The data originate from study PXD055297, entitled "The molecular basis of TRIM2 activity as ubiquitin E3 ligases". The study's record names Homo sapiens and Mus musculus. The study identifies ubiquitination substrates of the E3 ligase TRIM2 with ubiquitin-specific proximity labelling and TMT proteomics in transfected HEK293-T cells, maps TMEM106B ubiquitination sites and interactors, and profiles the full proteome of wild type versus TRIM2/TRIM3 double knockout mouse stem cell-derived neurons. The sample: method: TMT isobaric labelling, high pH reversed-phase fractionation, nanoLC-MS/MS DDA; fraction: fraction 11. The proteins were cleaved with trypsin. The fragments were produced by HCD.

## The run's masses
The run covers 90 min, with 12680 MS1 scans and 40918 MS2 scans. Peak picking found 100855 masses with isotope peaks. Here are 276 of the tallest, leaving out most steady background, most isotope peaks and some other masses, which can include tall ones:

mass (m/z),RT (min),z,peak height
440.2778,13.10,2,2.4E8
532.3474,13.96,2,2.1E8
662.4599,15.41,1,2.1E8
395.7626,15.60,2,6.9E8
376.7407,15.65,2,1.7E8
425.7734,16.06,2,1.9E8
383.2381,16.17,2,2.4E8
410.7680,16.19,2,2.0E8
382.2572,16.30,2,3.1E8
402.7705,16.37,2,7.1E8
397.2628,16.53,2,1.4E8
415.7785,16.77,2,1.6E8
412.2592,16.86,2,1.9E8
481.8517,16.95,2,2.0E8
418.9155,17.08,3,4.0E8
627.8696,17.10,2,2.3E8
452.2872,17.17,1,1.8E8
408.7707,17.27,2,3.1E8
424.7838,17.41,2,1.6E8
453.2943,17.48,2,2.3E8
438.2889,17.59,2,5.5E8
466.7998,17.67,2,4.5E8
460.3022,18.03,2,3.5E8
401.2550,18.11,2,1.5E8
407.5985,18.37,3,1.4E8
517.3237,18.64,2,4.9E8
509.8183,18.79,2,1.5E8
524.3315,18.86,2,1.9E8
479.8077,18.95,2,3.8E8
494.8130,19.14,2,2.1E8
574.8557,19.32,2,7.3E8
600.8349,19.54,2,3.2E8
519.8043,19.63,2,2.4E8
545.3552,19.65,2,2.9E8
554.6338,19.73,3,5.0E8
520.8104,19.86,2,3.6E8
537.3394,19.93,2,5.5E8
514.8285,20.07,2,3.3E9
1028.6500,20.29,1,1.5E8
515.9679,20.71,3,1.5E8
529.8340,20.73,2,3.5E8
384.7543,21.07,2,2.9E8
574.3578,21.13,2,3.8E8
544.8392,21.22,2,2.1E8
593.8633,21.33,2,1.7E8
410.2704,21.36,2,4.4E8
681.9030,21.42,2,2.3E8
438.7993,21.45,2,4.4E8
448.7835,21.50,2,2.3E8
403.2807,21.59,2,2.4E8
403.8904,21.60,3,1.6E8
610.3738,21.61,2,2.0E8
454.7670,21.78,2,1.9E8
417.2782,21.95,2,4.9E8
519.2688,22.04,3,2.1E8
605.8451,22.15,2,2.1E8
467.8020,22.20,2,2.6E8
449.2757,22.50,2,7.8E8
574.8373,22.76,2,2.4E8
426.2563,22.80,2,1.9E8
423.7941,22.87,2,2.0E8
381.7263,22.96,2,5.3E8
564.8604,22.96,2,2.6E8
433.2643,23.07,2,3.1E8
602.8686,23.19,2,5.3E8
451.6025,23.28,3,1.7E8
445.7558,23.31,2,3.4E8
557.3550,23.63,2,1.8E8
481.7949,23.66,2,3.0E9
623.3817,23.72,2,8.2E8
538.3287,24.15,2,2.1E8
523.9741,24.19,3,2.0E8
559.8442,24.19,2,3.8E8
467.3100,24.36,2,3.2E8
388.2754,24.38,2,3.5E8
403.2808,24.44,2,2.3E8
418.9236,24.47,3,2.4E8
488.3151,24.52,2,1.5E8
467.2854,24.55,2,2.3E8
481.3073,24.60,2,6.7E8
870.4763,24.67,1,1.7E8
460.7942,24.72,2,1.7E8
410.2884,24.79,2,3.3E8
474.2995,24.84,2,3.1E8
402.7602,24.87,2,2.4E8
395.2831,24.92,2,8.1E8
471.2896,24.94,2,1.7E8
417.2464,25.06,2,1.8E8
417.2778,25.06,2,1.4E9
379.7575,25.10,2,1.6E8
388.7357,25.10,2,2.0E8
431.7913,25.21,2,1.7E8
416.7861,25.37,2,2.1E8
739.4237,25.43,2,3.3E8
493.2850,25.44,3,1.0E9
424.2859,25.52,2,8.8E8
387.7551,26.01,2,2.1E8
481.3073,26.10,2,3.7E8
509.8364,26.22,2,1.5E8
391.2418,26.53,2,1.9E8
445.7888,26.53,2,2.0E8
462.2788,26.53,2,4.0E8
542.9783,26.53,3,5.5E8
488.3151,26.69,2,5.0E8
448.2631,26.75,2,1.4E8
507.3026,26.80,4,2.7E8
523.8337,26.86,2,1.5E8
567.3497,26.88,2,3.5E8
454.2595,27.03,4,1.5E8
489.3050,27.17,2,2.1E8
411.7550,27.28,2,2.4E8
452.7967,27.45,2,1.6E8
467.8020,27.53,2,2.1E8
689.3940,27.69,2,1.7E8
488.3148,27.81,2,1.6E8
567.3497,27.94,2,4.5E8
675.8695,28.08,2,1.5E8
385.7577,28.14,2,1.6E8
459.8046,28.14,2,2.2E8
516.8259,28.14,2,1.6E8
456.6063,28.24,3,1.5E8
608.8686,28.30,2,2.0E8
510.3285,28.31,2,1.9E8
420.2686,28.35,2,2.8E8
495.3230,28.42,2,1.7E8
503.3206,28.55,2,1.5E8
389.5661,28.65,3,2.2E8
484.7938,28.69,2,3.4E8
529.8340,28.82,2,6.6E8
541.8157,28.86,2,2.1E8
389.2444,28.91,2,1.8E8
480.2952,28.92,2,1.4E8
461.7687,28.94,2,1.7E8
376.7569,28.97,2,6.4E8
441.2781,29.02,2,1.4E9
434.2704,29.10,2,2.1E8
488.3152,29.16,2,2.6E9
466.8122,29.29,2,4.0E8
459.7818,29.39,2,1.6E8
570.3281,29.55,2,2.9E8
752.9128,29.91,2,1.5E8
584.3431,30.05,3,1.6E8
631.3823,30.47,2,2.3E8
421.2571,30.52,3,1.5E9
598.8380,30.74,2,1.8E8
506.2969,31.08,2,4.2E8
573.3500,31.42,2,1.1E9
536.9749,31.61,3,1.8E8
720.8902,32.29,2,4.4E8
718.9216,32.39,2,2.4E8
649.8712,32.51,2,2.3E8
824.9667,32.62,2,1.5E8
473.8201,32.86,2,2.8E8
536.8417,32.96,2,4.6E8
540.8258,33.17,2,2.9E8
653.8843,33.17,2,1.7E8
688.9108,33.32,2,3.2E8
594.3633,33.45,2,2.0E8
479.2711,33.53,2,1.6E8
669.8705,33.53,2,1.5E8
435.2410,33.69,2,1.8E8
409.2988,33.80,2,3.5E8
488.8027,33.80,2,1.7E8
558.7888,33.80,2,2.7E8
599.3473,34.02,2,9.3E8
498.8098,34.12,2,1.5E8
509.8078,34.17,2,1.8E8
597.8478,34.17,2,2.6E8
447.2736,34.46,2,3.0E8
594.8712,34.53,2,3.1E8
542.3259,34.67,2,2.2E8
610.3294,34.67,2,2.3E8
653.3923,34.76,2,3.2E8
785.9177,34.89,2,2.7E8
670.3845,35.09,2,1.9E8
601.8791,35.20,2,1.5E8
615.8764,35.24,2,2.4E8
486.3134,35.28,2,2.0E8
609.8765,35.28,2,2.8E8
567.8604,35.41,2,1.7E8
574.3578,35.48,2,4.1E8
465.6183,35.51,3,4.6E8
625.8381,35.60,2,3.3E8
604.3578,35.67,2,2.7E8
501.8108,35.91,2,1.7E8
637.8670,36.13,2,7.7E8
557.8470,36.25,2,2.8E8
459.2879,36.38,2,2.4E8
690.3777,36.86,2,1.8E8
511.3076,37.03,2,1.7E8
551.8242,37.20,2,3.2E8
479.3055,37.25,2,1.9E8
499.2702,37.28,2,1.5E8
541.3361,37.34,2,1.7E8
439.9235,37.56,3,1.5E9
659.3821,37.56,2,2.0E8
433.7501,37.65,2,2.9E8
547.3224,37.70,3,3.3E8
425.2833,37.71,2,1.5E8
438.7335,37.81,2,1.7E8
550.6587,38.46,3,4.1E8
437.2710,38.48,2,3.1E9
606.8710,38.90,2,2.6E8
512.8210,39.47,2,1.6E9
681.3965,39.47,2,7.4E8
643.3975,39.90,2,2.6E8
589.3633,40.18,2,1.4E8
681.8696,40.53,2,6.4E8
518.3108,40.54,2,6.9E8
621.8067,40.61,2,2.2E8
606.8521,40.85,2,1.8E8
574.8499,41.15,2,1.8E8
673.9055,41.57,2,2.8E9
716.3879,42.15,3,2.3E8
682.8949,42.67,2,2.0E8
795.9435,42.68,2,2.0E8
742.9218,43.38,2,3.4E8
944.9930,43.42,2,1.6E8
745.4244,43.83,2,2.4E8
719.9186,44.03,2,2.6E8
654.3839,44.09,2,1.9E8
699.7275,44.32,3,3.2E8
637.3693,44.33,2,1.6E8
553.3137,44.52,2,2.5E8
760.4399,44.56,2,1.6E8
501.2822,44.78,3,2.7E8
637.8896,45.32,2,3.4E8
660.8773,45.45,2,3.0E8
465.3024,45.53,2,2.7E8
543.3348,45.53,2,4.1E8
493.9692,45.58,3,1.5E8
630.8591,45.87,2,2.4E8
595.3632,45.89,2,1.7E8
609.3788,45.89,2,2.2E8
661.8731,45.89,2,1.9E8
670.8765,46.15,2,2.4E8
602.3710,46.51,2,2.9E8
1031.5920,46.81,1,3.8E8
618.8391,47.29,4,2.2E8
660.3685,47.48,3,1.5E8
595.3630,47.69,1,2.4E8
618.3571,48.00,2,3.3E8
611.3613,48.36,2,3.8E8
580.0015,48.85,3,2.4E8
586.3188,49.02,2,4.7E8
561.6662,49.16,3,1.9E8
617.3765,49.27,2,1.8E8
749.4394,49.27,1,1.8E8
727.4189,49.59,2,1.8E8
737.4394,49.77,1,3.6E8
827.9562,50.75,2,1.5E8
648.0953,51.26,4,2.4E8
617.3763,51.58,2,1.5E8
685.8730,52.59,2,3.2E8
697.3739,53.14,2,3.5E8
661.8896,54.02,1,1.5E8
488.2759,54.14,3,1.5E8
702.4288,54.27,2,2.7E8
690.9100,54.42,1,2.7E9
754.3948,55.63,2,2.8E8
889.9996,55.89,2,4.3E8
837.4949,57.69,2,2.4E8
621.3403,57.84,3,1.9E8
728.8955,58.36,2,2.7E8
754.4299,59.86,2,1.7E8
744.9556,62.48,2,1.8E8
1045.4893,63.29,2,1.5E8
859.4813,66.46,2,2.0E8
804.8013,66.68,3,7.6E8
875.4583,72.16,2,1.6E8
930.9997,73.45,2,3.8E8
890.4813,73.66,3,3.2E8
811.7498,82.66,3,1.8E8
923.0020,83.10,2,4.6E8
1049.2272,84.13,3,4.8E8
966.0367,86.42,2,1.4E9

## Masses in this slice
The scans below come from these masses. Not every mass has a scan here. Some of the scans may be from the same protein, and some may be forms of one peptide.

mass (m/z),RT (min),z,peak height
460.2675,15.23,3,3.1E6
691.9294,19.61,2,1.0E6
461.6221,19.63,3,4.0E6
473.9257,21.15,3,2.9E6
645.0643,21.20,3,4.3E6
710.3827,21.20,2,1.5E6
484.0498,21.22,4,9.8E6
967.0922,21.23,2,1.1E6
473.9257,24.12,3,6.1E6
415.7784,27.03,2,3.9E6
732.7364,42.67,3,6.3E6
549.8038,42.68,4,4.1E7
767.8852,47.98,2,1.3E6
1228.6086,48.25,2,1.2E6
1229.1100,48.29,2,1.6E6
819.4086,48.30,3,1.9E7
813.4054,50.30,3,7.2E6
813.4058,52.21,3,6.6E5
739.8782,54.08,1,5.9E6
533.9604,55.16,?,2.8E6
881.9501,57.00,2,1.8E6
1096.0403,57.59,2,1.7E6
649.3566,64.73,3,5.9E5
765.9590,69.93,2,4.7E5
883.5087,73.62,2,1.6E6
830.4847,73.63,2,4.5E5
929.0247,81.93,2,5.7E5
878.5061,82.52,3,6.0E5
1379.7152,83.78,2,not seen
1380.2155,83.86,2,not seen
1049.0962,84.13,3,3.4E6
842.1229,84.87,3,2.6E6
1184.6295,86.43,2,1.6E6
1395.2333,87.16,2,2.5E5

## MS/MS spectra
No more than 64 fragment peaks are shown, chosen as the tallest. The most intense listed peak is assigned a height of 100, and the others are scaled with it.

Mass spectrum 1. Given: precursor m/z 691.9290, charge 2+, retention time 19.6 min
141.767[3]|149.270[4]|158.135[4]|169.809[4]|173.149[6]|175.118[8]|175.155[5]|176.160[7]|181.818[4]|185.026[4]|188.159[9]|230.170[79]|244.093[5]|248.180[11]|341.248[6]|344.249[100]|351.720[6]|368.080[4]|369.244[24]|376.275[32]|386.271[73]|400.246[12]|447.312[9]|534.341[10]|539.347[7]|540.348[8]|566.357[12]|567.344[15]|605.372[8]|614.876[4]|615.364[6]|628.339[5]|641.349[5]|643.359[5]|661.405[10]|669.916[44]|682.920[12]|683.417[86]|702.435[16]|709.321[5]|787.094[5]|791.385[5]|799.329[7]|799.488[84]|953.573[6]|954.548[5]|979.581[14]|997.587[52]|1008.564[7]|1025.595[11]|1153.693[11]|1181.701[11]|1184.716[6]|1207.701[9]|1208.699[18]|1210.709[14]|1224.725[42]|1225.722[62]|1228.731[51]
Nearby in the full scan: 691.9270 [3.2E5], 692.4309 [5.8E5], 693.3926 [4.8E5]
Fragment assignments: 230.17 whole tag, 351.72 y5²⁺, 376.28 y1, 386.27 b1, 400.25 y6²⁺, 447.31 y2, 534.34 y3, 566.36 b3-H2O, 567.34 b3-NH3, 682.92 p-H2O²⁺, 683.42 p-NH3²⁺, 702.44 y5, 799.49 y6, 979.58 y8-H2O, 997.59 y8
Likeliest peptide: [+229.1629]-RPTPPASAK[+229.1629] (99%)
Protein: Voltage-dependent L-type calcium channel subunit beta-1 (Cacnb1, Q8R3Z5)

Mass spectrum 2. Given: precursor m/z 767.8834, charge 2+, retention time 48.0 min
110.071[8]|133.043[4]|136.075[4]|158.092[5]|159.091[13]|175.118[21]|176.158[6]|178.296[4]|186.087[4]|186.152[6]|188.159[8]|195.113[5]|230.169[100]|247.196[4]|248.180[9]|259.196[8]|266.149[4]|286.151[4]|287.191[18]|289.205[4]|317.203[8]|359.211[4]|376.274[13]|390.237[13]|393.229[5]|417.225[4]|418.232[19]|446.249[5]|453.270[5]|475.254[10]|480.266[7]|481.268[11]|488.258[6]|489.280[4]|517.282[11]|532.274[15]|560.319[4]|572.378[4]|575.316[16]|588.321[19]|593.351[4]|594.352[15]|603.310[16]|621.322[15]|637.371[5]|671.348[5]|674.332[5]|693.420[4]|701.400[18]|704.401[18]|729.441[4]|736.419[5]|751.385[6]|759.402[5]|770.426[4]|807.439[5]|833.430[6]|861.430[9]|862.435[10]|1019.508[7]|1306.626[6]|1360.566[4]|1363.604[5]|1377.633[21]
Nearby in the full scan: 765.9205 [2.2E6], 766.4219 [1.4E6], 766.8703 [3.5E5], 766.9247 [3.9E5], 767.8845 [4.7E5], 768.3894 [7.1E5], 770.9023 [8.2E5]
Fragment assignments: 133.04 imm(C(cam)), 158.09 y1-NH3, 159.09 imm(W), 175.12 y1, 186.09 internal-AGG, 230.17 whole tag, 259.20 a1, 286.15 y2-NH3, 287.19 b1, 417.23 y4, 488.26 y5, 489.28 a3, 517.28 b3, 560.32 a4, 588.32 b4, 674.33 y6, 701.40 b5, 833.43 a6, 861.43 b6, 862.44 b6+i
Likeliest peptide: [+229.1629]-GTEALC[+57.0215]WAGGQR (99%)
Protein: U3 small nucleolar RNA-associated protein 4 homolog (Utp4, Q8R2N2)

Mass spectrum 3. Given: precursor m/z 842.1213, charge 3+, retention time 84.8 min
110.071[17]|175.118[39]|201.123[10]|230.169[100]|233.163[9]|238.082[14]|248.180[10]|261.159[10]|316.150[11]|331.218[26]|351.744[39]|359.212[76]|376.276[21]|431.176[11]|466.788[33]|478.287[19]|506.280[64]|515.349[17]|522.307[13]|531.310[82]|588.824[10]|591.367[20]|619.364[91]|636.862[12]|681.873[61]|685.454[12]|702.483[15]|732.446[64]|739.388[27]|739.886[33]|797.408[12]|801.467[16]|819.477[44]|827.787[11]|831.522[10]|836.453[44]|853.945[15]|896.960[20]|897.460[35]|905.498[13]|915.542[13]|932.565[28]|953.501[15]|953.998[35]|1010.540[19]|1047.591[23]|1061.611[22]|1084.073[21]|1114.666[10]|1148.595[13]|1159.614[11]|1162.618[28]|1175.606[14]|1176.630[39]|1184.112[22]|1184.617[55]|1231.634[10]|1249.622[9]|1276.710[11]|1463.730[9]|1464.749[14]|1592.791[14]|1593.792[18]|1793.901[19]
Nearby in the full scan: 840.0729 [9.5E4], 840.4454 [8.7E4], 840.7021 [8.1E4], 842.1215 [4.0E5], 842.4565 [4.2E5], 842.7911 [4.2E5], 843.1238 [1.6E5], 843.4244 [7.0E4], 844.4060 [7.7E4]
Fragment assignments: 175.12 y1, 201.12 internal-LS, 230.17 whole tag, 233.16 internal-FL-CO, 261.16 internal-FL, 316.15 internal-SLD, 331.22 a1, 351.74 y4²⁺, 359.21 b1, 431.18 internal-SLDD, 466.79 y6²⁺, 478.29 a2, 506.28 b2, 515.35 y2-NH3, 522.31 y7-H2O²⁺, 531.31 y7²⁺, 588.82 y8²⁺, 591.37 a3, 619.36 b3, 681.87 y10²⁺, 685.45 y4-NH3, 702.48 y4, 732.45 b4, 739.39 y11²⁺, 739.89 y11²⁺+i, 801.47 b5-H2O, 819.48 b5, 831.52 y5, 836.45 p-NH3³⁺, 896.96 y14²⁺, 897.46 y14²⁺+i, 915.54 y6-NH3, 932.57 b6, 953.50 y15²⁺, 954.00 y15²⁺+i, 1047.59 b7, 1061.61 y7, 1159.61 y8-NH3, 1162.62 b8, 1176.63 y8, 1231.63 b9-H2O, 1463.73 b11, 1592.79 b12, 1593.79 b12+i
Likeliest peptide: [+229.1629]-EFLLSLDDSVDETEAVK[+229.1629]R (99%)
Protein: Serrate RNA effector molecule homolog (Srrt, Q99MR6)

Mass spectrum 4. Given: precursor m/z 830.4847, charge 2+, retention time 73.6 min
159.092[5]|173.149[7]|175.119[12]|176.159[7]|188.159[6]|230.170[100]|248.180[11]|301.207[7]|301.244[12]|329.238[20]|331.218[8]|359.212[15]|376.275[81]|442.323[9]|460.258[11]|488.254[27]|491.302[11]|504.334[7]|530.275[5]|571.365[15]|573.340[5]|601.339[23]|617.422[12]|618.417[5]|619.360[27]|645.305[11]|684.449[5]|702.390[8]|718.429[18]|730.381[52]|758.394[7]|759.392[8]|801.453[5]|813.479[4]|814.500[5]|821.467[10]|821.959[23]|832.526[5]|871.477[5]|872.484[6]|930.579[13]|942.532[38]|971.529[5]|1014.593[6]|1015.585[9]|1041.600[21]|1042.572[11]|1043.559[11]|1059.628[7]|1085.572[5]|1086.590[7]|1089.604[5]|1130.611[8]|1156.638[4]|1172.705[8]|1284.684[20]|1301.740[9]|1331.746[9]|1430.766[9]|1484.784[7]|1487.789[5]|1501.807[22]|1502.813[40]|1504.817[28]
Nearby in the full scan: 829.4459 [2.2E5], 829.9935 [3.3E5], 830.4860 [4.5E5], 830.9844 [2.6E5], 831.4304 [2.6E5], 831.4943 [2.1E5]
Fragment assignments: 230.17 whole tag, 331.22 a1, 359.21 b1, 376.28 y1, 460.26 a2, 488.25 b2, 491.30 y2, 573.34 a3, 601.34 b3, 619.36 y3, 702.39 a4, 718.43 y4, 730.38 b4, 821.47 p-H2O²⁺, 930.58 y6, 942.53 b6, 1041.60 b7, 1059.63 y7, 1172.71 y8, 1284.68 b9, 1301.74 y9
Likeliest peptide: [+229.1629]-EELEVLVQDK[+229.1629] (99%)
Protein: Dihydropyrimidinase-related protein 1 (Crmp1, P97427)

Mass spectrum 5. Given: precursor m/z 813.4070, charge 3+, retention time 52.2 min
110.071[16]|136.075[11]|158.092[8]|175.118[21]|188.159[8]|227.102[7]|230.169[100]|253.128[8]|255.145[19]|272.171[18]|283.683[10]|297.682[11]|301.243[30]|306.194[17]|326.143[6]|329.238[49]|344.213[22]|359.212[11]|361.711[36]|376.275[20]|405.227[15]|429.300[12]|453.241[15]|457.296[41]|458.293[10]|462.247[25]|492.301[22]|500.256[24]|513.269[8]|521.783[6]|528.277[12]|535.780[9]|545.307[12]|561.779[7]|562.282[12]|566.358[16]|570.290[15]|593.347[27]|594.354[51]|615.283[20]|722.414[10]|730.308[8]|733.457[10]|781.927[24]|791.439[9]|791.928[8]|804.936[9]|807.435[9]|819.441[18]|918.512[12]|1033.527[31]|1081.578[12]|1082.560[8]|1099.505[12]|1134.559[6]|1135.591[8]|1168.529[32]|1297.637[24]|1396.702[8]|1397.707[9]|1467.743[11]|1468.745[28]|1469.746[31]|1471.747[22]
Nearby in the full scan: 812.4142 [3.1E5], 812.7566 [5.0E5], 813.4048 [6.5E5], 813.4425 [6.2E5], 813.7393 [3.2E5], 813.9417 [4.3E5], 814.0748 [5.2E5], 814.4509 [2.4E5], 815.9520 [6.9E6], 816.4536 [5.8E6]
Fragment assignments: 110.07 imm(H), 158.09 y1-NH3, 175.12 y1, 230.17 whole tag, 255.15 y2-NH3, 272.17 y2, 297.68 b3²⁺, 326.14 internal-NNP, 344.21 b1, 361.71 b4²⁺, 405.23 b5²⁺, 429.30 a2, 453.24 b6-H2O²⁺, 457.30 b2, 462.25 b6²⁺, 500.26 y4, 535.78 b7²⁺, 566.36 a3, 570.29 b8-H2O²⁺, 594.35 b3, 615.28 y5, 722.41 b4, 730.31 y6, 791.44 b5-H2O, 1099.51 y10, 1168.53 y11, 1396.70 b11, 1397.71 b11+i, 1467.74 b12
Likeliest peptide: [+229.1629]-NLHQSNFSLS[-18.0106]GAQIDDNNPR (55%); or [+229.1629]-NLHQSNFS[-18.0106]LSGAQIDDNNPR (35%)
Localization is not certain.
Protein: Dihydropyrimidinase-related protein 1 (Crmp1, P97427)

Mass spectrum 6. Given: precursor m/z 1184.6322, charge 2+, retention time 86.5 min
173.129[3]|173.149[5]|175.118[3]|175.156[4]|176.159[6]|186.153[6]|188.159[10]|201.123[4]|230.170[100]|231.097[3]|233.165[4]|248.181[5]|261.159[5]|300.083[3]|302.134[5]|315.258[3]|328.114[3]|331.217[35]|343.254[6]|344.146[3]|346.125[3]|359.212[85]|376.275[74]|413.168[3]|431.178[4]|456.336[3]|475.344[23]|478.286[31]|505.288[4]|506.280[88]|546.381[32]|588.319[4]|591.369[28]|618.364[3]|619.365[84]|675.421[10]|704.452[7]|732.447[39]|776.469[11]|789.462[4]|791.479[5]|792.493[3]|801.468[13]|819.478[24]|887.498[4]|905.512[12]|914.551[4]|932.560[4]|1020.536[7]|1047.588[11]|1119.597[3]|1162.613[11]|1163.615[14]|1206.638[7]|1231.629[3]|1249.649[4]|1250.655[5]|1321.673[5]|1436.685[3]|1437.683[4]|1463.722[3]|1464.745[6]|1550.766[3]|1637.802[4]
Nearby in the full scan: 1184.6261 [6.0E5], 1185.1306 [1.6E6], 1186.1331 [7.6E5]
Relative to scan 3, the neutral mass is about 156.09 Da lighter. Recurring here: scan 3's b1, b2, b3, b4, b5, b6, b7 and b8. Shifted by that mass: that scan's y4 to 546.38 (y3 here), y5 to 675.42 (y4 here), y7 to 905.51 (y6 here), y8 to 1020.54 (y7 here).
Fragment assignments: 173.13 internal-LS-CO, 201.12 internal-LS, 230.17 whole tag, 231.10 internal-ET, 233.17 internal-FL-CO, 261.16 internal-FL, 302.13 internal-DSV, 328.11 internal-DET-H2O, 331.22 a1, 344.15 internal-LDD, 346.13 internal-DET, 359.21 b1, 376.28 y1, 431.18 internal-SLDD, 475.34 y2, 478.29 a2, 506.28 b2, 546.38 y3, 591.37 a3, 619.37 b3, 675.42 y4, 704.45 a4, 732.45 b4, 776.47 y5, 791.48 a5, 801.47 b5-H2O, 819.48 b5, 887.50 y6-H2O, 905.51 y6, 914.55 b6-H2O, 932.56 b6, 1020.54 y7, 1047.59 b7, 1119.60 y8, 1162.61 b8, 1163.62 b8+i, 1206.64 y9, 1231.63 b9-H2O, 1249.65 b9, 1250.66 b9+i, 1321.67 y10, 1436.69 y11, 1437.68 y11+i
Likeliest peptide: [+229.1629]-EFLLSLDDSVDETEAVK[+229.1629] (99%)
Protein: Serrate RNA effector molecule homolog (Srrt, Q99MR6)

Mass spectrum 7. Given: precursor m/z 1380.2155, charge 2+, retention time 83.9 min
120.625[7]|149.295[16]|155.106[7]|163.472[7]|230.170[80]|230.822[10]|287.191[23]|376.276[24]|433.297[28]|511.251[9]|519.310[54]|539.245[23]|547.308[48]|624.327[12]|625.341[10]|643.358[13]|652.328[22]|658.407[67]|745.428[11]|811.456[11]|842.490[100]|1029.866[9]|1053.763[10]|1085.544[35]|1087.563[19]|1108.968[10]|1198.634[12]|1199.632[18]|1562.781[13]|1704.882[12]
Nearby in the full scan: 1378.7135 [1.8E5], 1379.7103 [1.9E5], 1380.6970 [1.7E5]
Fragment assignments: 230.17 whole tag, 287.19 b1, 376.28 y1, 433.30 y2, 519.31 a3, 539.25 internal-PPSQE, 547.31 b3, 652.33 internal-PPSQEI, 658.41 y4, 842.49 y6, 1085.54 b8, 1087.56 y8-NH3, 1198.63 b9, 1199.63 b9+i
Likeliest peptide: [+229.1629]-GPYPPSQEIPMEVFDPSPQGK[+229.1629] at M+1 (90%)
Protein: Voltage-dependent L-type calcium channel subunit beta-1 (Cacnb1, Q8R3Z5)

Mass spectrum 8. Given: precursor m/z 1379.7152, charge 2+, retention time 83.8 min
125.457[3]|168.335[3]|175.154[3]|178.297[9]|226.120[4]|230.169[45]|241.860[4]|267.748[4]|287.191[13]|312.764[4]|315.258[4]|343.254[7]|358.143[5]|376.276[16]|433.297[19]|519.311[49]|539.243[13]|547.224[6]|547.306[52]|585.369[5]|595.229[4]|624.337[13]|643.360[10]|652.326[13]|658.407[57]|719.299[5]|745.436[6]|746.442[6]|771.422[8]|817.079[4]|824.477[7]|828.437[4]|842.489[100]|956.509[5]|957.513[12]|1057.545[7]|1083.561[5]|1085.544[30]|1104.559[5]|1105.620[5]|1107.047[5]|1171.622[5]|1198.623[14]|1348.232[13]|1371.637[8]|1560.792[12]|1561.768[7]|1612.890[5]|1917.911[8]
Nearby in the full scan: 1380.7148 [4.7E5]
Fragment assignments: 226.12 internal-PQ, 230.17 whole tag, 287.19 b1, 358.14 internal-PME, 376.28 y1, 433.30 y2, 519.31 a3, 539.24 internal-PPSQE, 547.31 b3, 652.33 internal-PPSQEI, 658.41 y4, 745.44 y5, 824.48 y6-H2O, 828.44 b6, 842.49 y6, 956.51 b7, 957.51 y7, 1057.55 a8, 1085.54 b8, 1198.62 b9, 1560.79 y12
Likeliest peptide: [+229.1629]-GPYPPSQEIPMEVFDPSPQGK[+229.1629] (99%)
Protein: Voltage-dependent L-type calcium channel subunit beta-1 (Cacnb1, Q8R3Z5)

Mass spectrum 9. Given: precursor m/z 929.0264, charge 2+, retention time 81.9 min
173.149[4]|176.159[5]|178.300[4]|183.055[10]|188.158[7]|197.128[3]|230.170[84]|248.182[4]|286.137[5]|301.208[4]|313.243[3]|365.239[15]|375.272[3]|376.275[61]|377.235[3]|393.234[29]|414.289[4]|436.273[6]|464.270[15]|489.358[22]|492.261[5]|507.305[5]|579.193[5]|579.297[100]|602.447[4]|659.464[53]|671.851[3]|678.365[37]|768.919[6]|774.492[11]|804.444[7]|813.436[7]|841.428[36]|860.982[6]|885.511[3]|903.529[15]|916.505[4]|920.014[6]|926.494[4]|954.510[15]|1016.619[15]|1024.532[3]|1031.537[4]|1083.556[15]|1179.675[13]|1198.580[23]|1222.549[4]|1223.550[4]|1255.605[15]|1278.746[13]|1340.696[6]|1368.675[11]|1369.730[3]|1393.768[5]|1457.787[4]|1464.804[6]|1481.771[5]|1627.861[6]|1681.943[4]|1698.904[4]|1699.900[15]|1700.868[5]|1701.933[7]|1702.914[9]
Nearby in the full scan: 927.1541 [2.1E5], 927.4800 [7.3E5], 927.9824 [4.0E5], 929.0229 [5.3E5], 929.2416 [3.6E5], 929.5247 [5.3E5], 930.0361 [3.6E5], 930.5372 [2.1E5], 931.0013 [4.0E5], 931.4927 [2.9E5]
Fragment assignments: 230.17 whole tag, 286.14 internal-ADV, 365.24 a1, 376.28 y1, 393.23 b1, 436.27 a2, 464.27 b2, 489.36 y2, 579.30 b3, 602.45 y3, 659.46 y4, 678.37 b4, 774.49 y5, 813.44 a5, 841.43 b5, 903.53 y6, 920.01 p-H2O²⁺, 954.51 b6, 1016.62 y7, 1083.56 b7, 1179.68 y8, 1198.58 b8, 1255.61 b9, 1278.75 y9, 1340.70 a10, 1368.68 b10, 1393.77 y10, 1464.80 y11, 1481.77 b11
Likeliest peptide: [+229.1629]-YADVYLEDGLIK[+229.1629] (99%)
Protein: Dihydropyrimidinase-related protein 1 (Crmp1, P97427)

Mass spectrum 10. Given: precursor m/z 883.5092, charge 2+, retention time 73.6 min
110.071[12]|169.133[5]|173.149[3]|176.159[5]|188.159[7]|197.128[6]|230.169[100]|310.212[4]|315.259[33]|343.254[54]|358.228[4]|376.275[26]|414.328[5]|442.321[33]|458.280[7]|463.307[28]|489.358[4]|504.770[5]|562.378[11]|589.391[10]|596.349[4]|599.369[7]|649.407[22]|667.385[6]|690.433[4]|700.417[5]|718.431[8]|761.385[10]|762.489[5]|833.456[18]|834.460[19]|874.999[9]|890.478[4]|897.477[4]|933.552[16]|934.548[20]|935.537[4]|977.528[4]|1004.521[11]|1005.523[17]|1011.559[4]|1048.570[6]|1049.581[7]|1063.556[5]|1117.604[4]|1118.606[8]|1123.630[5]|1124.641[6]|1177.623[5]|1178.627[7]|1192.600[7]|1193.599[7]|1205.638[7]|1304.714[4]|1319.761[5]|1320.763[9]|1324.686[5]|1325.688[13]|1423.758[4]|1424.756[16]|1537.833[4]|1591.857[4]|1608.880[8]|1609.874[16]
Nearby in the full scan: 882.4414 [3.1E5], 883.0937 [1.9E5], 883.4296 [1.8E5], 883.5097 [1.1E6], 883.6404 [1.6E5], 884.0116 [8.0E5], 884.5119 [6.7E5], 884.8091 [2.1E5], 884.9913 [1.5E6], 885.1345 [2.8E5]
Fragment assignments: 230.17 whole tag, 315.26 a1, 343.25 b1, 376.28 y1, 414.33 a2, 442.32 b2, 458.28 y7-H2O²⁺, 463.31 y2, 562.38 y3, 589.39 b3, 649.41 y4, 690.43 a4, 700.42 b4-H2O, 718.43 b4, 762.49 y5, 833.46 b5, 834.46 b5+i, 875.00 p-NH3²⁺, 890.48 b6, 933.55 y7, 1004.52 b7, 1048.57 y8, 1049.58 y8+i, 1117.60 b8, 1177.62 y9, 1178.63 y9+i, 1324.69 y10, 1423.76 y11
Likeliest peptide: [+229.1629]-IVFEDGNISVSK[+229.1629] (99%)
Protein: Dihydropyrimidinase-related protein 1 (Crmp1, P97427)

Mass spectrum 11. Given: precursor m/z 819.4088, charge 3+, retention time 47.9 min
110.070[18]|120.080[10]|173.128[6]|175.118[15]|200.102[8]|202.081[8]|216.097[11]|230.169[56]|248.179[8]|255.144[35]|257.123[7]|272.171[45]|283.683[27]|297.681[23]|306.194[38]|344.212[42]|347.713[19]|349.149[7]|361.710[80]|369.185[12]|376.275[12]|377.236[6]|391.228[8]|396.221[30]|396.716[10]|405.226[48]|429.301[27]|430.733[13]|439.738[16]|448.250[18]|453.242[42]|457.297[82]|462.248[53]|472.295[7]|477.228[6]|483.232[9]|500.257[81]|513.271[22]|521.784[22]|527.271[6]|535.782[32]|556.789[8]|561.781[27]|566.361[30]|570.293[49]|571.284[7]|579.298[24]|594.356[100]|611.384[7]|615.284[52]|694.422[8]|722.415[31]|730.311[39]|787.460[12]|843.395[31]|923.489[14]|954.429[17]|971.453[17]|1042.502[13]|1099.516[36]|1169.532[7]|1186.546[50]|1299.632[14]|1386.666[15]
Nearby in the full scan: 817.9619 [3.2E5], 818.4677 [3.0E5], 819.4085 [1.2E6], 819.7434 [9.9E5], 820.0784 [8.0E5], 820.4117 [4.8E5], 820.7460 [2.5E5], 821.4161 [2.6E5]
Fragment assignments: 110.07 imm(H), 120.08 imm(F), 175.12 y1, 200.10 internal-AQ, 202.08 internal-SN, 216.10 internal-QS, 230.17 whole tag, 255.14 y2-NH3, 257.12 internal-GAQ, 272.17 y2, 297.68 b3²⁺, 344.21 b1, 349.15 internal-SNF, 361.71 b4²⁺, 369.19 y3-NH3, 396.22 b5-H2O²⁺, 396.72 b5-NH3²⁺, 405.23 b5²⁺, 429.30 a2, 453.24 b6-H2O²⁺, 457.30 b2, 462.25 b6²⁺, 477.23 y8-H2O²⁺, 483.23 y4-NH3, 500.26 y4, 527.27 b7-NH3²⁺, 535.78 b7²⁺, 566.36 a3, 570.29 b8-H2O²⁺, 579.30 b8²⁺, 594.36 b3, 615.28 y5, 694.42 a4, 722.42 b4, 730.31 y6, 843.40 y7, 923.49 b6, 954.43 y8-NH3, 971.45 y8, 1099.52 y10, 1186.55 y11, 1299.63 y12, 1386.67 y13
Likeliest peptide: [+229.1629]-NLHQSNFSLSGAQIDDNNPR (99%)
Protein: Dihydropyrimidinase-related protein 1 (Crmp1, P97427)

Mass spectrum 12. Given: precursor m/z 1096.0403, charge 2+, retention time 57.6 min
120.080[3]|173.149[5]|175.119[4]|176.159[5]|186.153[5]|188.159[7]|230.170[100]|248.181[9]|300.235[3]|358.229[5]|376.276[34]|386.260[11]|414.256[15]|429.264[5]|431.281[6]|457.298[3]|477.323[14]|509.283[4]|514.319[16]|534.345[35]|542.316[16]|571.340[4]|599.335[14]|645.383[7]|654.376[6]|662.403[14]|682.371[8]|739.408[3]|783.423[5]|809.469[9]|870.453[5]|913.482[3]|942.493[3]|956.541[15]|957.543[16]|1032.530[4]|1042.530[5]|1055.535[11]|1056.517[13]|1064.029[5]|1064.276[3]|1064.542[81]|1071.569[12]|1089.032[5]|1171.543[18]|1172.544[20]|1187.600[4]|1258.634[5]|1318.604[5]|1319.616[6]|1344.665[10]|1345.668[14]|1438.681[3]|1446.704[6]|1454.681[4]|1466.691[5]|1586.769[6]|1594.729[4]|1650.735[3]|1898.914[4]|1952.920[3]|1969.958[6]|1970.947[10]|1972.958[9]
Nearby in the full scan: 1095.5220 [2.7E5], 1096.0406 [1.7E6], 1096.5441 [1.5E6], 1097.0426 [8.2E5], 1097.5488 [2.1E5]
Fragment assignments: 120.08 imm(F), 230.17 whole tag, 376.28 y1, 386.26 a2, 414.26 b2, 477.32 y2, 514.32 a3, 534.35 y3, 542.32 b3, 571.34 a4, 599.34 b4, 645.38 y4-NH3, 662.40 y4, 682.37 b5-CH4SO, 783.42 b6-CH4SO, 809.47 y5, 870.45 b7-CH4SO, 956.54 y6, 957.54 y6+i, 1056.52 b9-CH4SO, 1071.57 y7, 1171.54 b10-CH4SO, 1172.54 b10-CH4SO+i, 1318.60 b11-CH4SO, 1319.62 b11-CH4SO+i, 1344.67 y10, 1345.67 y10+i
Likeliest peptide: [+229.1629]-PSQGM[+15.9949]TSADDFFQGTK[+229.1629] (99%)
Protein: Dihydropyrimidinase-related protein 1 (Crmp1, P97427)

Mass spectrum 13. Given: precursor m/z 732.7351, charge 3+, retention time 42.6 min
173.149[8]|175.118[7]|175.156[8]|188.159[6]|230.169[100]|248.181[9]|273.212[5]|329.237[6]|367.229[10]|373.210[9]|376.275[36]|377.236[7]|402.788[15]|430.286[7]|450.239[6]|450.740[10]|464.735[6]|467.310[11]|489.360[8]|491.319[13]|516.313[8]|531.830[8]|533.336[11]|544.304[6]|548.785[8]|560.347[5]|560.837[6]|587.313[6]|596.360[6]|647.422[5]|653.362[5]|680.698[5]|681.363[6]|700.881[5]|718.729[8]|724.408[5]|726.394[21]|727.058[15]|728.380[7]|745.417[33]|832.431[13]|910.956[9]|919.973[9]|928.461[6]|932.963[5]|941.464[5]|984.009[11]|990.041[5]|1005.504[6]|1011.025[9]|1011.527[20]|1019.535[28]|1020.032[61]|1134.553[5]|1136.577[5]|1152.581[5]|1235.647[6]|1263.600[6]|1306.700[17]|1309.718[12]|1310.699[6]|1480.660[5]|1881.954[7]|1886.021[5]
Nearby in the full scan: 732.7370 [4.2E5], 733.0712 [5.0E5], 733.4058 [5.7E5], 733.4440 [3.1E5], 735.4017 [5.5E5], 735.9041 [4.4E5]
Fragment assignments: 230.17 whole tag, 373.21 b4²⁺, 376.28 y1, 377.24 b1, 402.79 y3²⁺, 467.31 y4²⁺, 516.31 b2-NH3, 531.83 y5²⁺, 533.34 b2, 596.36 y6²⁺, 726.39 y8²⁺, 727.06 p-NH3³⁺, 728.38 b4-NH3, 745.42 b4, 832.43 y10²⁺, 910.96 b11²⁺, 1005.50 b6, 1134.55 b7, 1263.60 b8
Likeliest peptide: [+229.1629]-FRPDMEEEEAK[+229.1629]K[+229.1629] (99%)
Protein: Proteasome subunit beta type-7 (Psmb7, P70195)

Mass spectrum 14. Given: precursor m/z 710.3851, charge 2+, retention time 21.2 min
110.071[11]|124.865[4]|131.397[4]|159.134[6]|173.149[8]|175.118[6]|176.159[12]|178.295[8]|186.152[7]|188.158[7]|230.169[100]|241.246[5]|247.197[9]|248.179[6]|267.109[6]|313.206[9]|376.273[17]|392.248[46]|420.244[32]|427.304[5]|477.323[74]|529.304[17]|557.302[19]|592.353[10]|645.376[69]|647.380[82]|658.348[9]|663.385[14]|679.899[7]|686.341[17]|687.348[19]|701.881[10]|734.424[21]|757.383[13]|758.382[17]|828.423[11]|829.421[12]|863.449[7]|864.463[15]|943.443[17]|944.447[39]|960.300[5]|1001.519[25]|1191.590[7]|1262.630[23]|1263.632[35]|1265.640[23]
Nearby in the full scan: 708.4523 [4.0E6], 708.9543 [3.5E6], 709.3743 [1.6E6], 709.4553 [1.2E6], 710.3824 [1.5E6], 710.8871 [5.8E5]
Fragment assignments: 110.07 imm(H), 230.17 whole tag, 267.11 internal-HE, 376.27 y1, 392.25 a1, 420.24 b1, 477.32 y2, 529.30 a2, 557.30 b2, 592.35 y3, 645.38 y4-H2O, 658.35 a3, 663.39 y4, 686.34 b3, 701.88 p-NH3²⁺, 734.42 y5, 757.38 b4, 828.42 b5, 943.44 b6
Likeliest peptide: [+229.1629]-W[+3.9949]HEAADTK[+229.1629] (90%)
Protein: Dihydropyrimidinase-related protein 1 (Crmp1, P97427)

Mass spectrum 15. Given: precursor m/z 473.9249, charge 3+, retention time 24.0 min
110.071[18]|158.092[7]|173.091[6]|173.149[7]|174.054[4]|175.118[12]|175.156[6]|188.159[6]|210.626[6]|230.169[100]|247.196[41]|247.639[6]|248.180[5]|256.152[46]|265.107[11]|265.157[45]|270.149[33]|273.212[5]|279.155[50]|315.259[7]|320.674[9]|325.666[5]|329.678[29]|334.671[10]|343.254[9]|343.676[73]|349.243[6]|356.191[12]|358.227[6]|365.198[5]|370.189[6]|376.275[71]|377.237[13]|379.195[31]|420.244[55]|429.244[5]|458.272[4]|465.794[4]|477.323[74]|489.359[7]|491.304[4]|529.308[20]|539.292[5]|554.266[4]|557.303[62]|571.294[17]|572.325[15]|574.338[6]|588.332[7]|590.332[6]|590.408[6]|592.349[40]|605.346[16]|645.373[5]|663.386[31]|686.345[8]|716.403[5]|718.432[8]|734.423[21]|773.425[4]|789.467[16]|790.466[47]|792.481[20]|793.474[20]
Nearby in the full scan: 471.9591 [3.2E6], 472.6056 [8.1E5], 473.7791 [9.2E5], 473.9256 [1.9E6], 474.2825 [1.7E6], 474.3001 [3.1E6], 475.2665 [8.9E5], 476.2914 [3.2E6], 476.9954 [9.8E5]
Same neutral mass as scan 14, in a different charge state, but 3 min later. The peaks in common include scan 14's b1, b2, b3, y1, y2, y3, y4 and y5.
Fragment assignments: 110.07 imm(H), 230.17 whole tag, 270.15 b2-H2O²⁺, 279.16 b2²⁺, 334.67 b3-H2O²⁺, 343.68 b3²⁺, 370.19 b4-H2O²⁺, 376.28 y1, 379.20 b4²⁺, 420.24 b1, 477.32 y2, 529.31 a2, 539.29 b2-H2O, 557.30 b2, 574.34 y3-H2O, 592.35 y3, 645.37 y4-H2O, 663.39 y4, 686.35 b3, 734.42 y5
Likeliest peptide: [+229.1629]-W[+3.9949]HEAADTK[+229.1629] (90%)
Protein: Dihydropyrimidinase-related protein 1 (Crmp1, P97427)

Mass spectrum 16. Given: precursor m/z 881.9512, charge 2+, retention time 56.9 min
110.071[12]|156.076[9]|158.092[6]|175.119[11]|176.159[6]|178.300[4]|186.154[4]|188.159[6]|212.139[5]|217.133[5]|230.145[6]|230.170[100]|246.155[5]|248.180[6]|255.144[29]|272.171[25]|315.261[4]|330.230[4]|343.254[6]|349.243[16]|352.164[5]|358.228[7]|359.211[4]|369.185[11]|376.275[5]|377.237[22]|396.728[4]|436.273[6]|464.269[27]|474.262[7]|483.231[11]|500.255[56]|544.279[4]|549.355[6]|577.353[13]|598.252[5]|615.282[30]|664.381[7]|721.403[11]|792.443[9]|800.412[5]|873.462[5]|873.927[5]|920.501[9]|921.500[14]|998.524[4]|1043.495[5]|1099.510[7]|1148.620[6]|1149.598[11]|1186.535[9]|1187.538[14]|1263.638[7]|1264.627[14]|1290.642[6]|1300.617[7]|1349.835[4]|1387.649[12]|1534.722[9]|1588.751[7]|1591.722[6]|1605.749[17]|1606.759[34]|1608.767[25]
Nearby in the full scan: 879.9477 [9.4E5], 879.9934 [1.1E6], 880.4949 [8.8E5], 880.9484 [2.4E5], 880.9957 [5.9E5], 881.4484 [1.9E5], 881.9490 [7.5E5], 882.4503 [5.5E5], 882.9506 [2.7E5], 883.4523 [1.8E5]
Against scan 11, the neutral mass is about 693.32 Da lighter. The peaks in common include that scan's y1, y2, y4, y5, y10 and y11.
Fragment assignments: 158.09 y1-NH3, 175.12 y1, 230.17 whole tag, 255.14 y2-NH3, 272.17 y2, 349.24 a1, 369.19 y3-NH3, 377.24 b1, 436.27 a2, 464.27 b2, 483.23 y4-NH3, 500.26 y4, 549.36 a3, 577.35 b3, 598.25 y5-NH3, 615.28 y5, 664.38 b4, 721.40 b5, 792.44 b6, 920.50 b7, 1099.51 y10, 1148.62 b9, 1186.54 y11, 1263.64 b10
Likeliest peptide: [+229.1629]-FSLSGAQIDDNNPR (99%)
Protein: Dihydropyrimidinase-related protein 1 (Crmp1, P97427)

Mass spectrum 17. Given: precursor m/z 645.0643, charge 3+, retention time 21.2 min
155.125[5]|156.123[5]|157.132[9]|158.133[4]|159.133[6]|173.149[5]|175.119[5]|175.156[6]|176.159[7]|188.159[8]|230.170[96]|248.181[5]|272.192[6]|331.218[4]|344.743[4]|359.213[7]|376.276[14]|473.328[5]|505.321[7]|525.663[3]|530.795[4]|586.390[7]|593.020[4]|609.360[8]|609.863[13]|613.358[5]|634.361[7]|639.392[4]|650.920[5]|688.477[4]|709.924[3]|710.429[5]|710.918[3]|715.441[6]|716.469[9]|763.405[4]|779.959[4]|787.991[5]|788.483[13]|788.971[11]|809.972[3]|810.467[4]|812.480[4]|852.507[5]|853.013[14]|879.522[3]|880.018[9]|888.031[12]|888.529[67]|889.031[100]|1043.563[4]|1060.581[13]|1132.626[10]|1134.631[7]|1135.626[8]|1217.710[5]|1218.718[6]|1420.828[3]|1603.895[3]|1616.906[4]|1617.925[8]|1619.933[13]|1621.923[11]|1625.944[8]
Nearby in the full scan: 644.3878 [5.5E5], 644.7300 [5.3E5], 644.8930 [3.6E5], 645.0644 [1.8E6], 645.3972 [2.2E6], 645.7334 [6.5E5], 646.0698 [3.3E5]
Fragment assignments: 230.17 whole tag, 331.22 a1, 359.21 b1, 376.28 y1, 505.32 y2, 525.66 y7³⁺, 609.36 y6²⁺, 634.36 y3, 639.39 p-NH3³⁺, 688.48 a2, 716.47 b2, 763.41 y4, 787.99 y7²⁺, 1217.71 y6, 1218.72 y6+i
Likeliest peptide: [+229.1629]-EK[+229.1629]PK[+229.1629]EEEK[+229.1629] (90%)
Protein: Serrate RNA effector molecule homolog (Srrt, Q99MR6)

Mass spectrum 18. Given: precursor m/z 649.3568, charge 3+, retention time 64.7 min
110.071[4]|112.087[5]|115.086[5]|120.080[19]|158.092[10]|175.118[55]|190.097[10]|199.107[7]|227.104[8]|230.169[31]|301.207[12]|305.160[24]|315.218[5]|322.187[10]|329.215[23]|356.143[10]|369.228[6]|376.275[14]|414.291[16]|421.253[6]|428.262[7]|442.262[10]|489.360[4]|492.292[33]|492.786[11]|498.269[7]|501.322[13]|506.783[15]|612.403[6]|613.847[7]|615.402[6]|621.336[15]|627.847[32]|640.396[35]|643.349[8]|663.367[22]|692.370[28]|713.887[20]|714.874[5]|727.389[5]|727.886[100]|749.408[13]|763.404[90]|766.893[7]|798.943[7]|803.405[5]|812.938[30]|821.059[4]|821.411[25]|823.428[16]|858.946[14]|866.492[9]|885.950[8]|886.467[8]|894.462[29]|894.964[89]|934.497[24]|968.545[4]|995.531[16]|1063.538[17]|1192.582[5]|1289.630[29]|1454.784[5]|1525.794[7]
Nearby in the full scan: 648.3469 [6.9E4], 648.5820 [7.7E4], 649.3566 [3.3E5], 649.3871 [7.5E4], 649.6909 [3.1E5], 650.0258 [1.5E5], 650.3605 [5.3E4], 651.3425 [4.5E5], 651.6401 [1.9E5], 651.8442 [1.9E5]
Fragment assignments: 112.09 imm(R-NH3), 120.08 imm(F), 158.09 y1-NH3, 175.12 y1, 199.11 internal-PE-CO, 227.10 internal-PE, 230.17 whole tag, 301.21 b1, 305.16 y2-NH3, 322.19 y2, 329.22 b4²⁺, 356.14 internal-PEE, 369.23 b5-NH3²⁺, 414.29 b2, 421.25 y3, 442.26 b6²⁺, 492.29 y4, 498.27 b7-NH3²⁺, 501.32 b3, 506.78 b7²⁺, 621.34 y5, 627.85 b9²⁺, 640.40 b4-NH3, 643.35 p-H2O³⁺, 663.37 b10²⁺, 692.37 y6, 727.89 b11²⁺, 763.40 b12²⁺, 766.89 y13²⁺, 803.41 y7-H2O, 812.94 b13²⁺, 821.41 y7, 823.43 y14²⁺, 866.49 b6-NH3, 886.47 b14²⁺, 934.50 y8, 995.53 b7-NH3, 1063.54 y9, 1192.58 y10, 1289.63 y11, 1525.79 b12
Likeliest peptide: [+229.1629]-ALSRPEELEAEAVFR (99%)
Protein: Dihydropyrimidinase-related protein 1 (Crmp1, P97427)

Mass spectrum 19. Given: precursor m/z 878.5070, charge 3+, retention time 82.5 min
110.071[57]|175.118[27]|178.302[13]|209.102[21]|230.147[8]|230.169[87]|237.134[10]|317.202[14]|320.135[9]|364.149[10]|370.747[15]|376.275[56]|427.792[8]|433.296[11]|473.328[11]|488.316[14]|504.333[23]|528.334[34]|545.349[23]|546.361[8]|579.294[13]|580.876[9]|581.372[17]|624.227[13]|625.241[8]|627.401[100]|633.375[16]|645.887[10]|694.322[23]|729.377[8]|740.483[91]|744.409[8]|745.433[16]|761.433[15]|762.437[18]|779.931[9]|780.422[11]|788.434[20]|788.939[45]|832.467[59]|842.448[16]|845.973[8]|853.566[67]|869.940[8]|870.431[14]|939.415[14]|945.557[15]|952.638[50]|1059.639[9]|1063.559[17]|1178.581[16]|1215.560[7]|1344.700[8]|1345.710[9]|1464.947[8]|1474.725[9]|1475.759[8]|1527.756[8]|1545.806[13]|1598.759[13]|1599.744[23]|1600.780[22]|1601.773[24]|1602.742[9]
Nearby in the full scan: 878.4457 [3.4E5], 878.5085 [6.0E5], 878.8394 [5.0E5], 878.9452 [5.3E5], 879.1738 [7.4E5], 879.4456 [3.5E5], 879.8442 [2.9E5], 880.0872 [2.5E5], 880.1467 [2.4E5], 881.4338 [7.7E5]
Fragment assignments: 110.07 imm(H), 209.10 internal-HA, 230.17 whole tag, 237.13 internal-VH, 376.28 y1, 504.33 y2, 528.33 b4, 545.35 b9²⁺, 580.88 b10²⁺, 627.40 b5, 633.38 y3, 740.48 b6, 744.41 y4-NH3, 761.43 y4, 779.93 b14-NH3²⁺, 788.43 b14²⁺, 832.47 y5, 853.57 b7, 945.56 y6, 952.64 b8
Likeliest peptide: [+229.1629]-GLGAVILVHAENGDLIAQEQK[+229.1629] (99%)
Protein: Dihydropyrimidinase-related protein 1 (Crmp1, P97427)

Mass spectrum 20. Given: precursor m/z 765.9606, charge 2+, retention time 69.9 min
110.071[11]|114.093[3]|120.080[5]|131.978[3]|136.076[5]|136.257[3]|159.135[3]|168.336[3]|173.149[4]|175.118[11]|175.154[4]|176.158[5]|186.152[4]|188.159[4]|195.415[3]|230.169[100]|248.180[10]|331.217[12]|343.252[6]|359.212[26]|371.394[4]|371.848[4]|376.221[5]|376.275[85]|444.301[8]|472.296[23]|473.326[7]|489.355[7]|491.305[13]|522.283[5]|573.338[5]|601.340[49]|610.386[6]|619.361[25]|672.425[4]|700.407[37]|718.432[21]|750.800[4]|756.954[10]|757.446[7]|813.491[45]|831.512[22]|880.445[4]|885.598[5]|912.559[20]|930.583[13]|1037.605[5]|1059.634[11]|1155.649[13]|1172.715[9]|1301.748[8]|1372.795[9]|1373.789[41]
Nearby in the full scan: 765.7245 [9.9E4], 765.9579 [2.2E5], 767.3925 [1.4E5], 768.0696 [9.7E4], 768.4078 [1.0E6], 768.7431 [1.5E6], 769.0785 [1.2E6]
Relative to scan 4, this peptide measures about 129.05 Da lighter. The peaks in common include scan 4's b1, y1, y2, y3, y4, y6, y7 and y8. Moved by the same mass: that scan's b3 to 472.30 (b2 here), b4 to 601.34 (b3 here), b6 to 813.49 (b5 here), b7 to 912.56 (b6 here), b9 to 1155.65 (b8 here).
Fragment assignments: 230.17 whole tag, 331.22 a1, 359.21 b1, 376.28 y1, 444.30 a2, 472.30 b2, 491.31 y2, 573.34 a3, 601.34 b3, 619.36 y3, 700.41 b4, 718.43 y4, 756.95 p-H2O²⁺, 757.45 p-NH3²⁺, 813.49 b5, 831.51 y5, 912.56 b6, 930.58 y6, 1059.63 y7, 1155.65 b8, 1172.72 y8
Likeliest peptide: [+229.1629]-ELEVLVQDK[+229.1629] (99%)
Protein: Dihydropyrimidinase-related protein 1 (Crmp1, P97427)

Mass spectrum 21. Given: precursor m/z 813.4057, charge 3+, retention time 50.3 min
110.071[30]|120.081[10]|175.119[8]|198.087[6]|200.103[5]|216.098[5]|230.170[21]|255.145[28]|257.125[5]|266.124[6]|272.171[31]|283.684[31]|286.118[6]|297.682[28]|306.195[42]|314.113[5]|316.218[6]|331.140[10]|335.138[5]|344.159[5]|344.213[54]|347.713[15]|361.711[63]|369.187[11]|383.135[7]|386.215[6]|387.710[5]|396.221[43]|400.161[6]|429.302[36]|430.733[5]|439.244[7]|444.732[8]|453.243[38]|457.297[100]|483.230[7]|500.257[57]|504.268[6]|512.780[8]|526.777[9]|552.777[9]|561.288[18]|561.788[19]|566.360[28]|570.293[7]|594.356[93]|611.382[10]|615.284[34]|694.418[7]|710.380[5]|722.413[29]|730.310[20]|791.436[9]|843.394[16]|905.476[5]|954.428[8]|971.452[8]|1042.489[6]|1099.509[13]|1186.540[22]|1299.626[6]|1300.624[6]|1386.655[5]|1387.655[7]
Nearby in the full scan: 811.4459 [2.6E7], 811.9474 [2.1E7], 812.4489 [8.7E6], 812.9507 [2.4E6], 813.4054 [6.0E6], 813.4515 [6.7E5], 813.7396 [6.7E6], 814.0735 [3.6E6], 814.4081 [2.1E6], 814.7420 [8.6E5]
Relative to scan 11, this peptide measures about 18.01 Da lighter. Shared peaks include that scan's y5, y6, y7, y8, y10, y11, y12 and y13. Shifted by that mass, divided by the ion's charge: scan 11's b5²⁺ to 396.22, b6 to 905.48, b6²⁺ to 453.24, b7²⁺ to 526.78, b8²⁺ to 570.29.
Fragment assignments: 110.07 imm(H), 120.08 imm(F), 175.12 y1, 198.09 internal-QS[-18.0106], 200.10 internal-AQ, 216.10 internal-SGA, 230.17 whole tag, 255.15 y2-NH3, 257.13 internal-GAQ, 266.12 internal-HQ, 272.17 y2, 297.68 b3²⁺, 316.22 a1, 331.14 internal-S[-18.0106]NF, 344.16 internal-SGAQ, 344.21 b1, 361.71 b4²⁺, 369.19 y3-NH3, 386.22 y3, 387.71 b5-NH3²⁺, 396.22 b5²⁺, 429.30 a2, 444.73 b6-NH3²⁺, 453.24 b6²⁺, 457.30 b2, 483.23 y4-NH3, 500.26 y4, 526.78 b7²⁺, 561.29 b8-H2O²⁺, 561.79 b8-H2O²⁺+i, 566.36 a3, 570.29 b8²⁺, 594.36 b3, 615.28 y5, 694.42 a4, 722.41 b4, 730.31 y6, 791.44 b5, 843.39 y7, 905.48 b6, 954.43 y8-NH3, 971.45 y8, 1042.49 y9, 1099.51 y10, 1186.54 y11, 1299.63 y12, 1300.62 y12+i, 1386.66 y13, 1387.66 y13+i
Likeliest peptide: [+229.1629]-NLHQS[-18.0106]NFSLSGAQIDDNNPR (90%)
Protein: Dihydropyrimidinase-related protein 1 (Crmp1, P97427)

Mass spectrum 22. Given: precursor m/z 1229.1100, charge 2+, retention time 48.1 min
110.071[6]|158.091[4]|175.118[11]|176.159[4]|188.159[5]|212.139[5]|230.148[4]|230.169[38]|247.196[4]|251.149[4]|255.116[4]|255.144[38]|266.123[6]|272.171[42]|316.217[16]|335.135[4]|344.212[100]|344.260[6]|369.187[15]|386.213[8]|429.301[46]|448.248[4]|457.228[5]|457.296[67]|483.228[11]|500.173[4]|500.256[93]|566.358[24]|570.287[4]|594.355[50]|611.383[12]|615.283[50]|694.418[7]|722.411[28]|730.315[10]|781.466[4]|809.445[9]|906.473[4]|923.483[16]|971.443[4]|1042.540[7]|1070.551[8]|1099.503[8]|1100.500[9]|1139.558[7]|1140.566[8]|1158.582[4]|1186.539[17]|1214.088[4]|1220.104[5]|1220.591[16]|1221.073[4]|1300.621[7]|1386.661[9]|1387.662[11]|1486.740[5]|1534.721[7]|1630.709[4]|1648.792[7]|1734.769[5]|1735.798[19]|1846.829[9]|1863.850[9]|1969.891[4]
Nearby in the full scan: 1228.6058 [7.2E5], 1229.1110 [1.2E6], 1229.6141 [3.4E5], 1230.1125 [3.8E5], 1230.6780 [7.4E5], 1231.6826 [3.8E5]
Fragment assignments: 110.07 imm(H), 158.09 y1-NH3, 175.12 y1, 230.17 whole tag, 251.15 internal-LH, 255.14 y2-NH3, 266.12 internal-HQ, 272.17 y2, 316.22 a1, 344.21 b1, 369.19 y3-NH3, 386.21 y3, 429.30 a2, 457.30 b2, 483.23 y4-NH3, 500.26 y4, 566.36 a3, 594.36 b3, 615.28 y5, 694.42 a4, 722.41 b4, 730.32 y6, 809.45 b5, 923.48 b6, 971.44 y8, 1070.55 b7, 1099.50 y10, 1100.50 y10+i, 1140.57 b8-NH3, 1186.54 y11, 1386.66 y13, 1387.66 y13+i
Likeliest peptide: [+229.1629]-NLHQSNFSLSGAQIDDNNPR at M+1 (90%); or [+229.1629]-NLHQSN[+0.9840]FSLSGAQIDDNNPR (5%)
Deamidation and a 13C precursor both add about 1 Da.
Protein: Dihydropyrimidinase-related protein 1 (Crmp1, P97427)

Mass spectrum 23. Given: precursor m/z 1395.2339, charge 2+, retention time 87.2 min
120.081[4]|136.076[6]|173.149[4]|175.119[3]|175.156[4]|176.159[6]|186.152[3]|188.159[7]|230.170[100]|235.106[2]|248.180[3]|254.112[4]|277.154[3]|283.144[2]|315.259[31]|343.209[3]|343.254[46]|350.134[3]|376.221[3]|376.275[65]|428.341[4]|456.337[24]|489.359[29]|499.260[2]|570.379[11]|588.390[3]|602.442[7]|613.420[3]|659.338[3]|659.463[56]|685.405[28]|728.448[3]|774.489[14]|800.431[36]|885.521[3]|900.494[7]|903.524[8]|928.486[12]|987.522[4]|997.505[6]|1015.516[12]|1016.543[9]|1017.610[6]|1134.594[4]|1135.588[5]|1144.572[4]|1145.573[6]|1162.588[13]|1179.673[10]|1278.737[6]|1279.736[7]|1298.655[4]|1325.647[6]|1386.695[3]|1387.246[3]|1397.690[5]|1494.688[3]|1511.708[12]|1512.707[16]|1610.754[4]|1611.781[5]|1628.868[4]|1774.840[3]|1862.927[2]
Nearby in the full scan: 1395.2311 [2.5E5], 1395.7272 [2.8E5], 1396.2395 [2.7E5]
Relative to scan 9, the neutral mass is about 932.41 Da heavier. Recurring here: that scan's y1, y2, y3, y4, y5, y6, y8 and y9. Moved by the same mass: that scan's b1 to 1325.65 (b9 here), b3 to 1511.71 (b11 here), b4 to 1610.75 (b12 here).
Fragment assignments: 120.08 imm(F), 136.08 imm(Y), 230.17 whole tag, 235.11 internal-SF, 277.15 internal-YL, 315.26 a1, 343.25 b1, 350.13 internal-YAD, 376.22 internal-VYL, 376.28 y1, 428.34 a2, 456.34 b2, 489.36 y2, 570.38 b3, 602.44 y3, 659.46 y4, 685.41 b4, 774.49 y5, 800.43 b5, 885.52 y6-H2O, 900.49 a6, 903.52 y6, 928.49 b6, 987.52 a7, 997.51 b7-H2O, 1015.52 b7, 1134.59 a8, 1135.59 a8+i, 1144.57 b8-H2O, 1145.57 b8-NH3, 1162.59 b8, 1179.67 y8, 1278.74 y9, 1279.74 y9+i, 1325.65 b9, 1386.70 p-NH3²⁺, 1494.69 b11-NH3, 1511.71 b11, 1512.71 b11+i, 1610.75 b12
Likeliest peptide: [+229.1629]-IINDDQSFYADVYLEDGLIK[+229.1629] (99%)
Protein: Dihydropyrimidinase-related protein 1 (Crmp1, P97427)

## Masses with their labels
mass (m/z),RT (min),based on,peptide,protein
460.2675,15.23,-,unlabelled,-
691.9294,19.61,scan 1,[+229.1629]-RPTPPASAK[+229.1629],Cacnb1
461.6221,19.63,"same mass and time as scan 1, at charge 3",[+229.1629]-RPTPPASAK[+229.1629],Cacnb1
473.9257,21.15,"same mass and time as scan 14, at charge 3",[+229.1629]-W[+3.9949]HEAADTK[+229.1629],Crmp1
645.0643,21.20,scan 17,[+229.1629]-EK[+229.1629]PK[+229.1629]EEEK[+229.1629],Srrt
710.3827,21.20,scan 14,[+229.1629]-W[+3.9949]HEAADTK[+229.1629],Crmp1
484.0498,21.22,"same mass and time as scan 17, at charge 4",[+229.1629]-EK[+229.1629]PK[+229.1629]EEEK[+229.1629],Srrt
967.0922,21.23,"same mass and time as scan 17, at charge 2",[+229.1629]-EK[+229.1629]PK[+229.1629]EEEK[+229.1629],Srrt
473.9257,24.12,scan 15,[+229.1629]-W[+3.9949]HEAADTK[+229.1629],Crmp1
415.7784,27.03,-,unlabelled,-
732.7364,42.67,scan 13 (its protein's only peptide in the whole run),[+229.1629]-FRPDMEEEEAK[+229.1629]K[+229.1629],Psmb7 (rests on one peptide)
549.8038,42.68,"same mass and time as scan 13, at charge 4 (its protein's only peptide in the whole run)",[+229.1629]-FRPDMEEEEAK[+229.1629]K[+229.1629],Psmb7 (rests on one peptide)
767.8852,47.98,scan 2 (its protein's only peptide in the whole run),[+229.1629]-GTEALC[+57.0215]WAGGQR,Utp4 (rests on one peptide)
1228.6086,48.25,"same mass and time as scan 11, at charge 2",[+229.1629]-NLHQSNFSLSGAQIDDNNPR,Crmp1
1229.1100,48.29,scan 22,[+229.1629]-NLHQSNFSLSGAQIDDNNPR at M+1,Crmp1
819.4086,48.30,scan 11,[+229.1629]-NLHQSNFSLSGAQIDDNNPR,Crmp1
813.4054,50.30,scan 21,[+229.1629]-NLHQS[-18.0106]NFSLSGAQIDDNNPR,Crmp1
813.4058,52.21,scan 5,[+229.1629]-NLHQSNFSLS[-18.0106]GAQIDDNNPR (site uncertain),Crmp1
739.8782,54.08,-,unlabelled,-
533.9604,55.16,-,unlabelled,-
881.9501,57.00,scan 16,[+229.1629]-FSLSGAQIDDNNPR,Crmp1
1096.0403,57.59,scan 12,[+229.1629]-PSQGM[+15.9949]TSADDFFQGTK[+229.1629],Crmp1
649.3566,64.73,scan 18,[+229.1629]-ALSRPEELEAEAVFR,Crmp1
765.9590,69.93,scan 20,[+229.1629]-ELEVLVQDK[+229.1629],Crmp1
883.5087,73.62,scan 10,[+229.1629]-IVFEDGNISVSK[+229.1629],Crmp1
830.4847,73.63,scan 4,[+229.1629]-EELEVLVQDK[+229.1629],Crmp1
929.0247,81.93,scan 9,[+229.1629]-YADVYLEDGLIK[+229.1629],Crmp1
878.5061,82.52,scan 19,[+229.1629]-GLGAVILVHAENGDLIAQEQK[+229.1629],Crmp1
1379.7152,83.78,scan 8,[+229.1629]-GPYPPSQEIPMEVFDPSPQGK[+229.1629],Cacnb1
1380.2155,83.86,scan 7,[+229.1629]-GPYPPSQEIPMEVFDPSPQGK[+229.1629] at M+1,Cacnb1
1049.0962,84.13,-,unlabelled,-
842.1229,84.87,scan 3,[+229.1629]-EFLLSLDDSVDETEAVK[+229.1629]R,Srrt
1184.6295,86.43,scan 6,[+229.1629]-EFLLSLDDSVDETEAVK[+229.1629],Srrt
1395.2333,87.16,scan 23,[+229.1629]-IINDDQSFYADVYLEDGLIK[+229.1629],Crmp1

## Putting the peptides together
- Scans 1, 7 and 8: 2 peptides of Voltage-dependent L-type calcium channel subunit beta-1 (Cacnb1, Q8R3Z5). These scans cover residues 10-30 and 203-211 of its 597 residues.
- Scans 3, 6 and 17: 3 peptides of Serrate RNA effector molecule homolog (Srrt, Q99MR6). These scans cover residues 154-171 and 393-400 of its 875 residues.
- Scans 4, 5, 9, 10, 11, 12, 14, 15, 16, 18, 19, 20, 21, 22 and 23: 11 peptides of Dihydropyrimidinase-related protein 1 (Crmp1, P97427). These scans cover residues 24-43, 79-94, 123-130, 150-159, 190-210, 224-238, 452-463 and 533-552 of its 572 residues.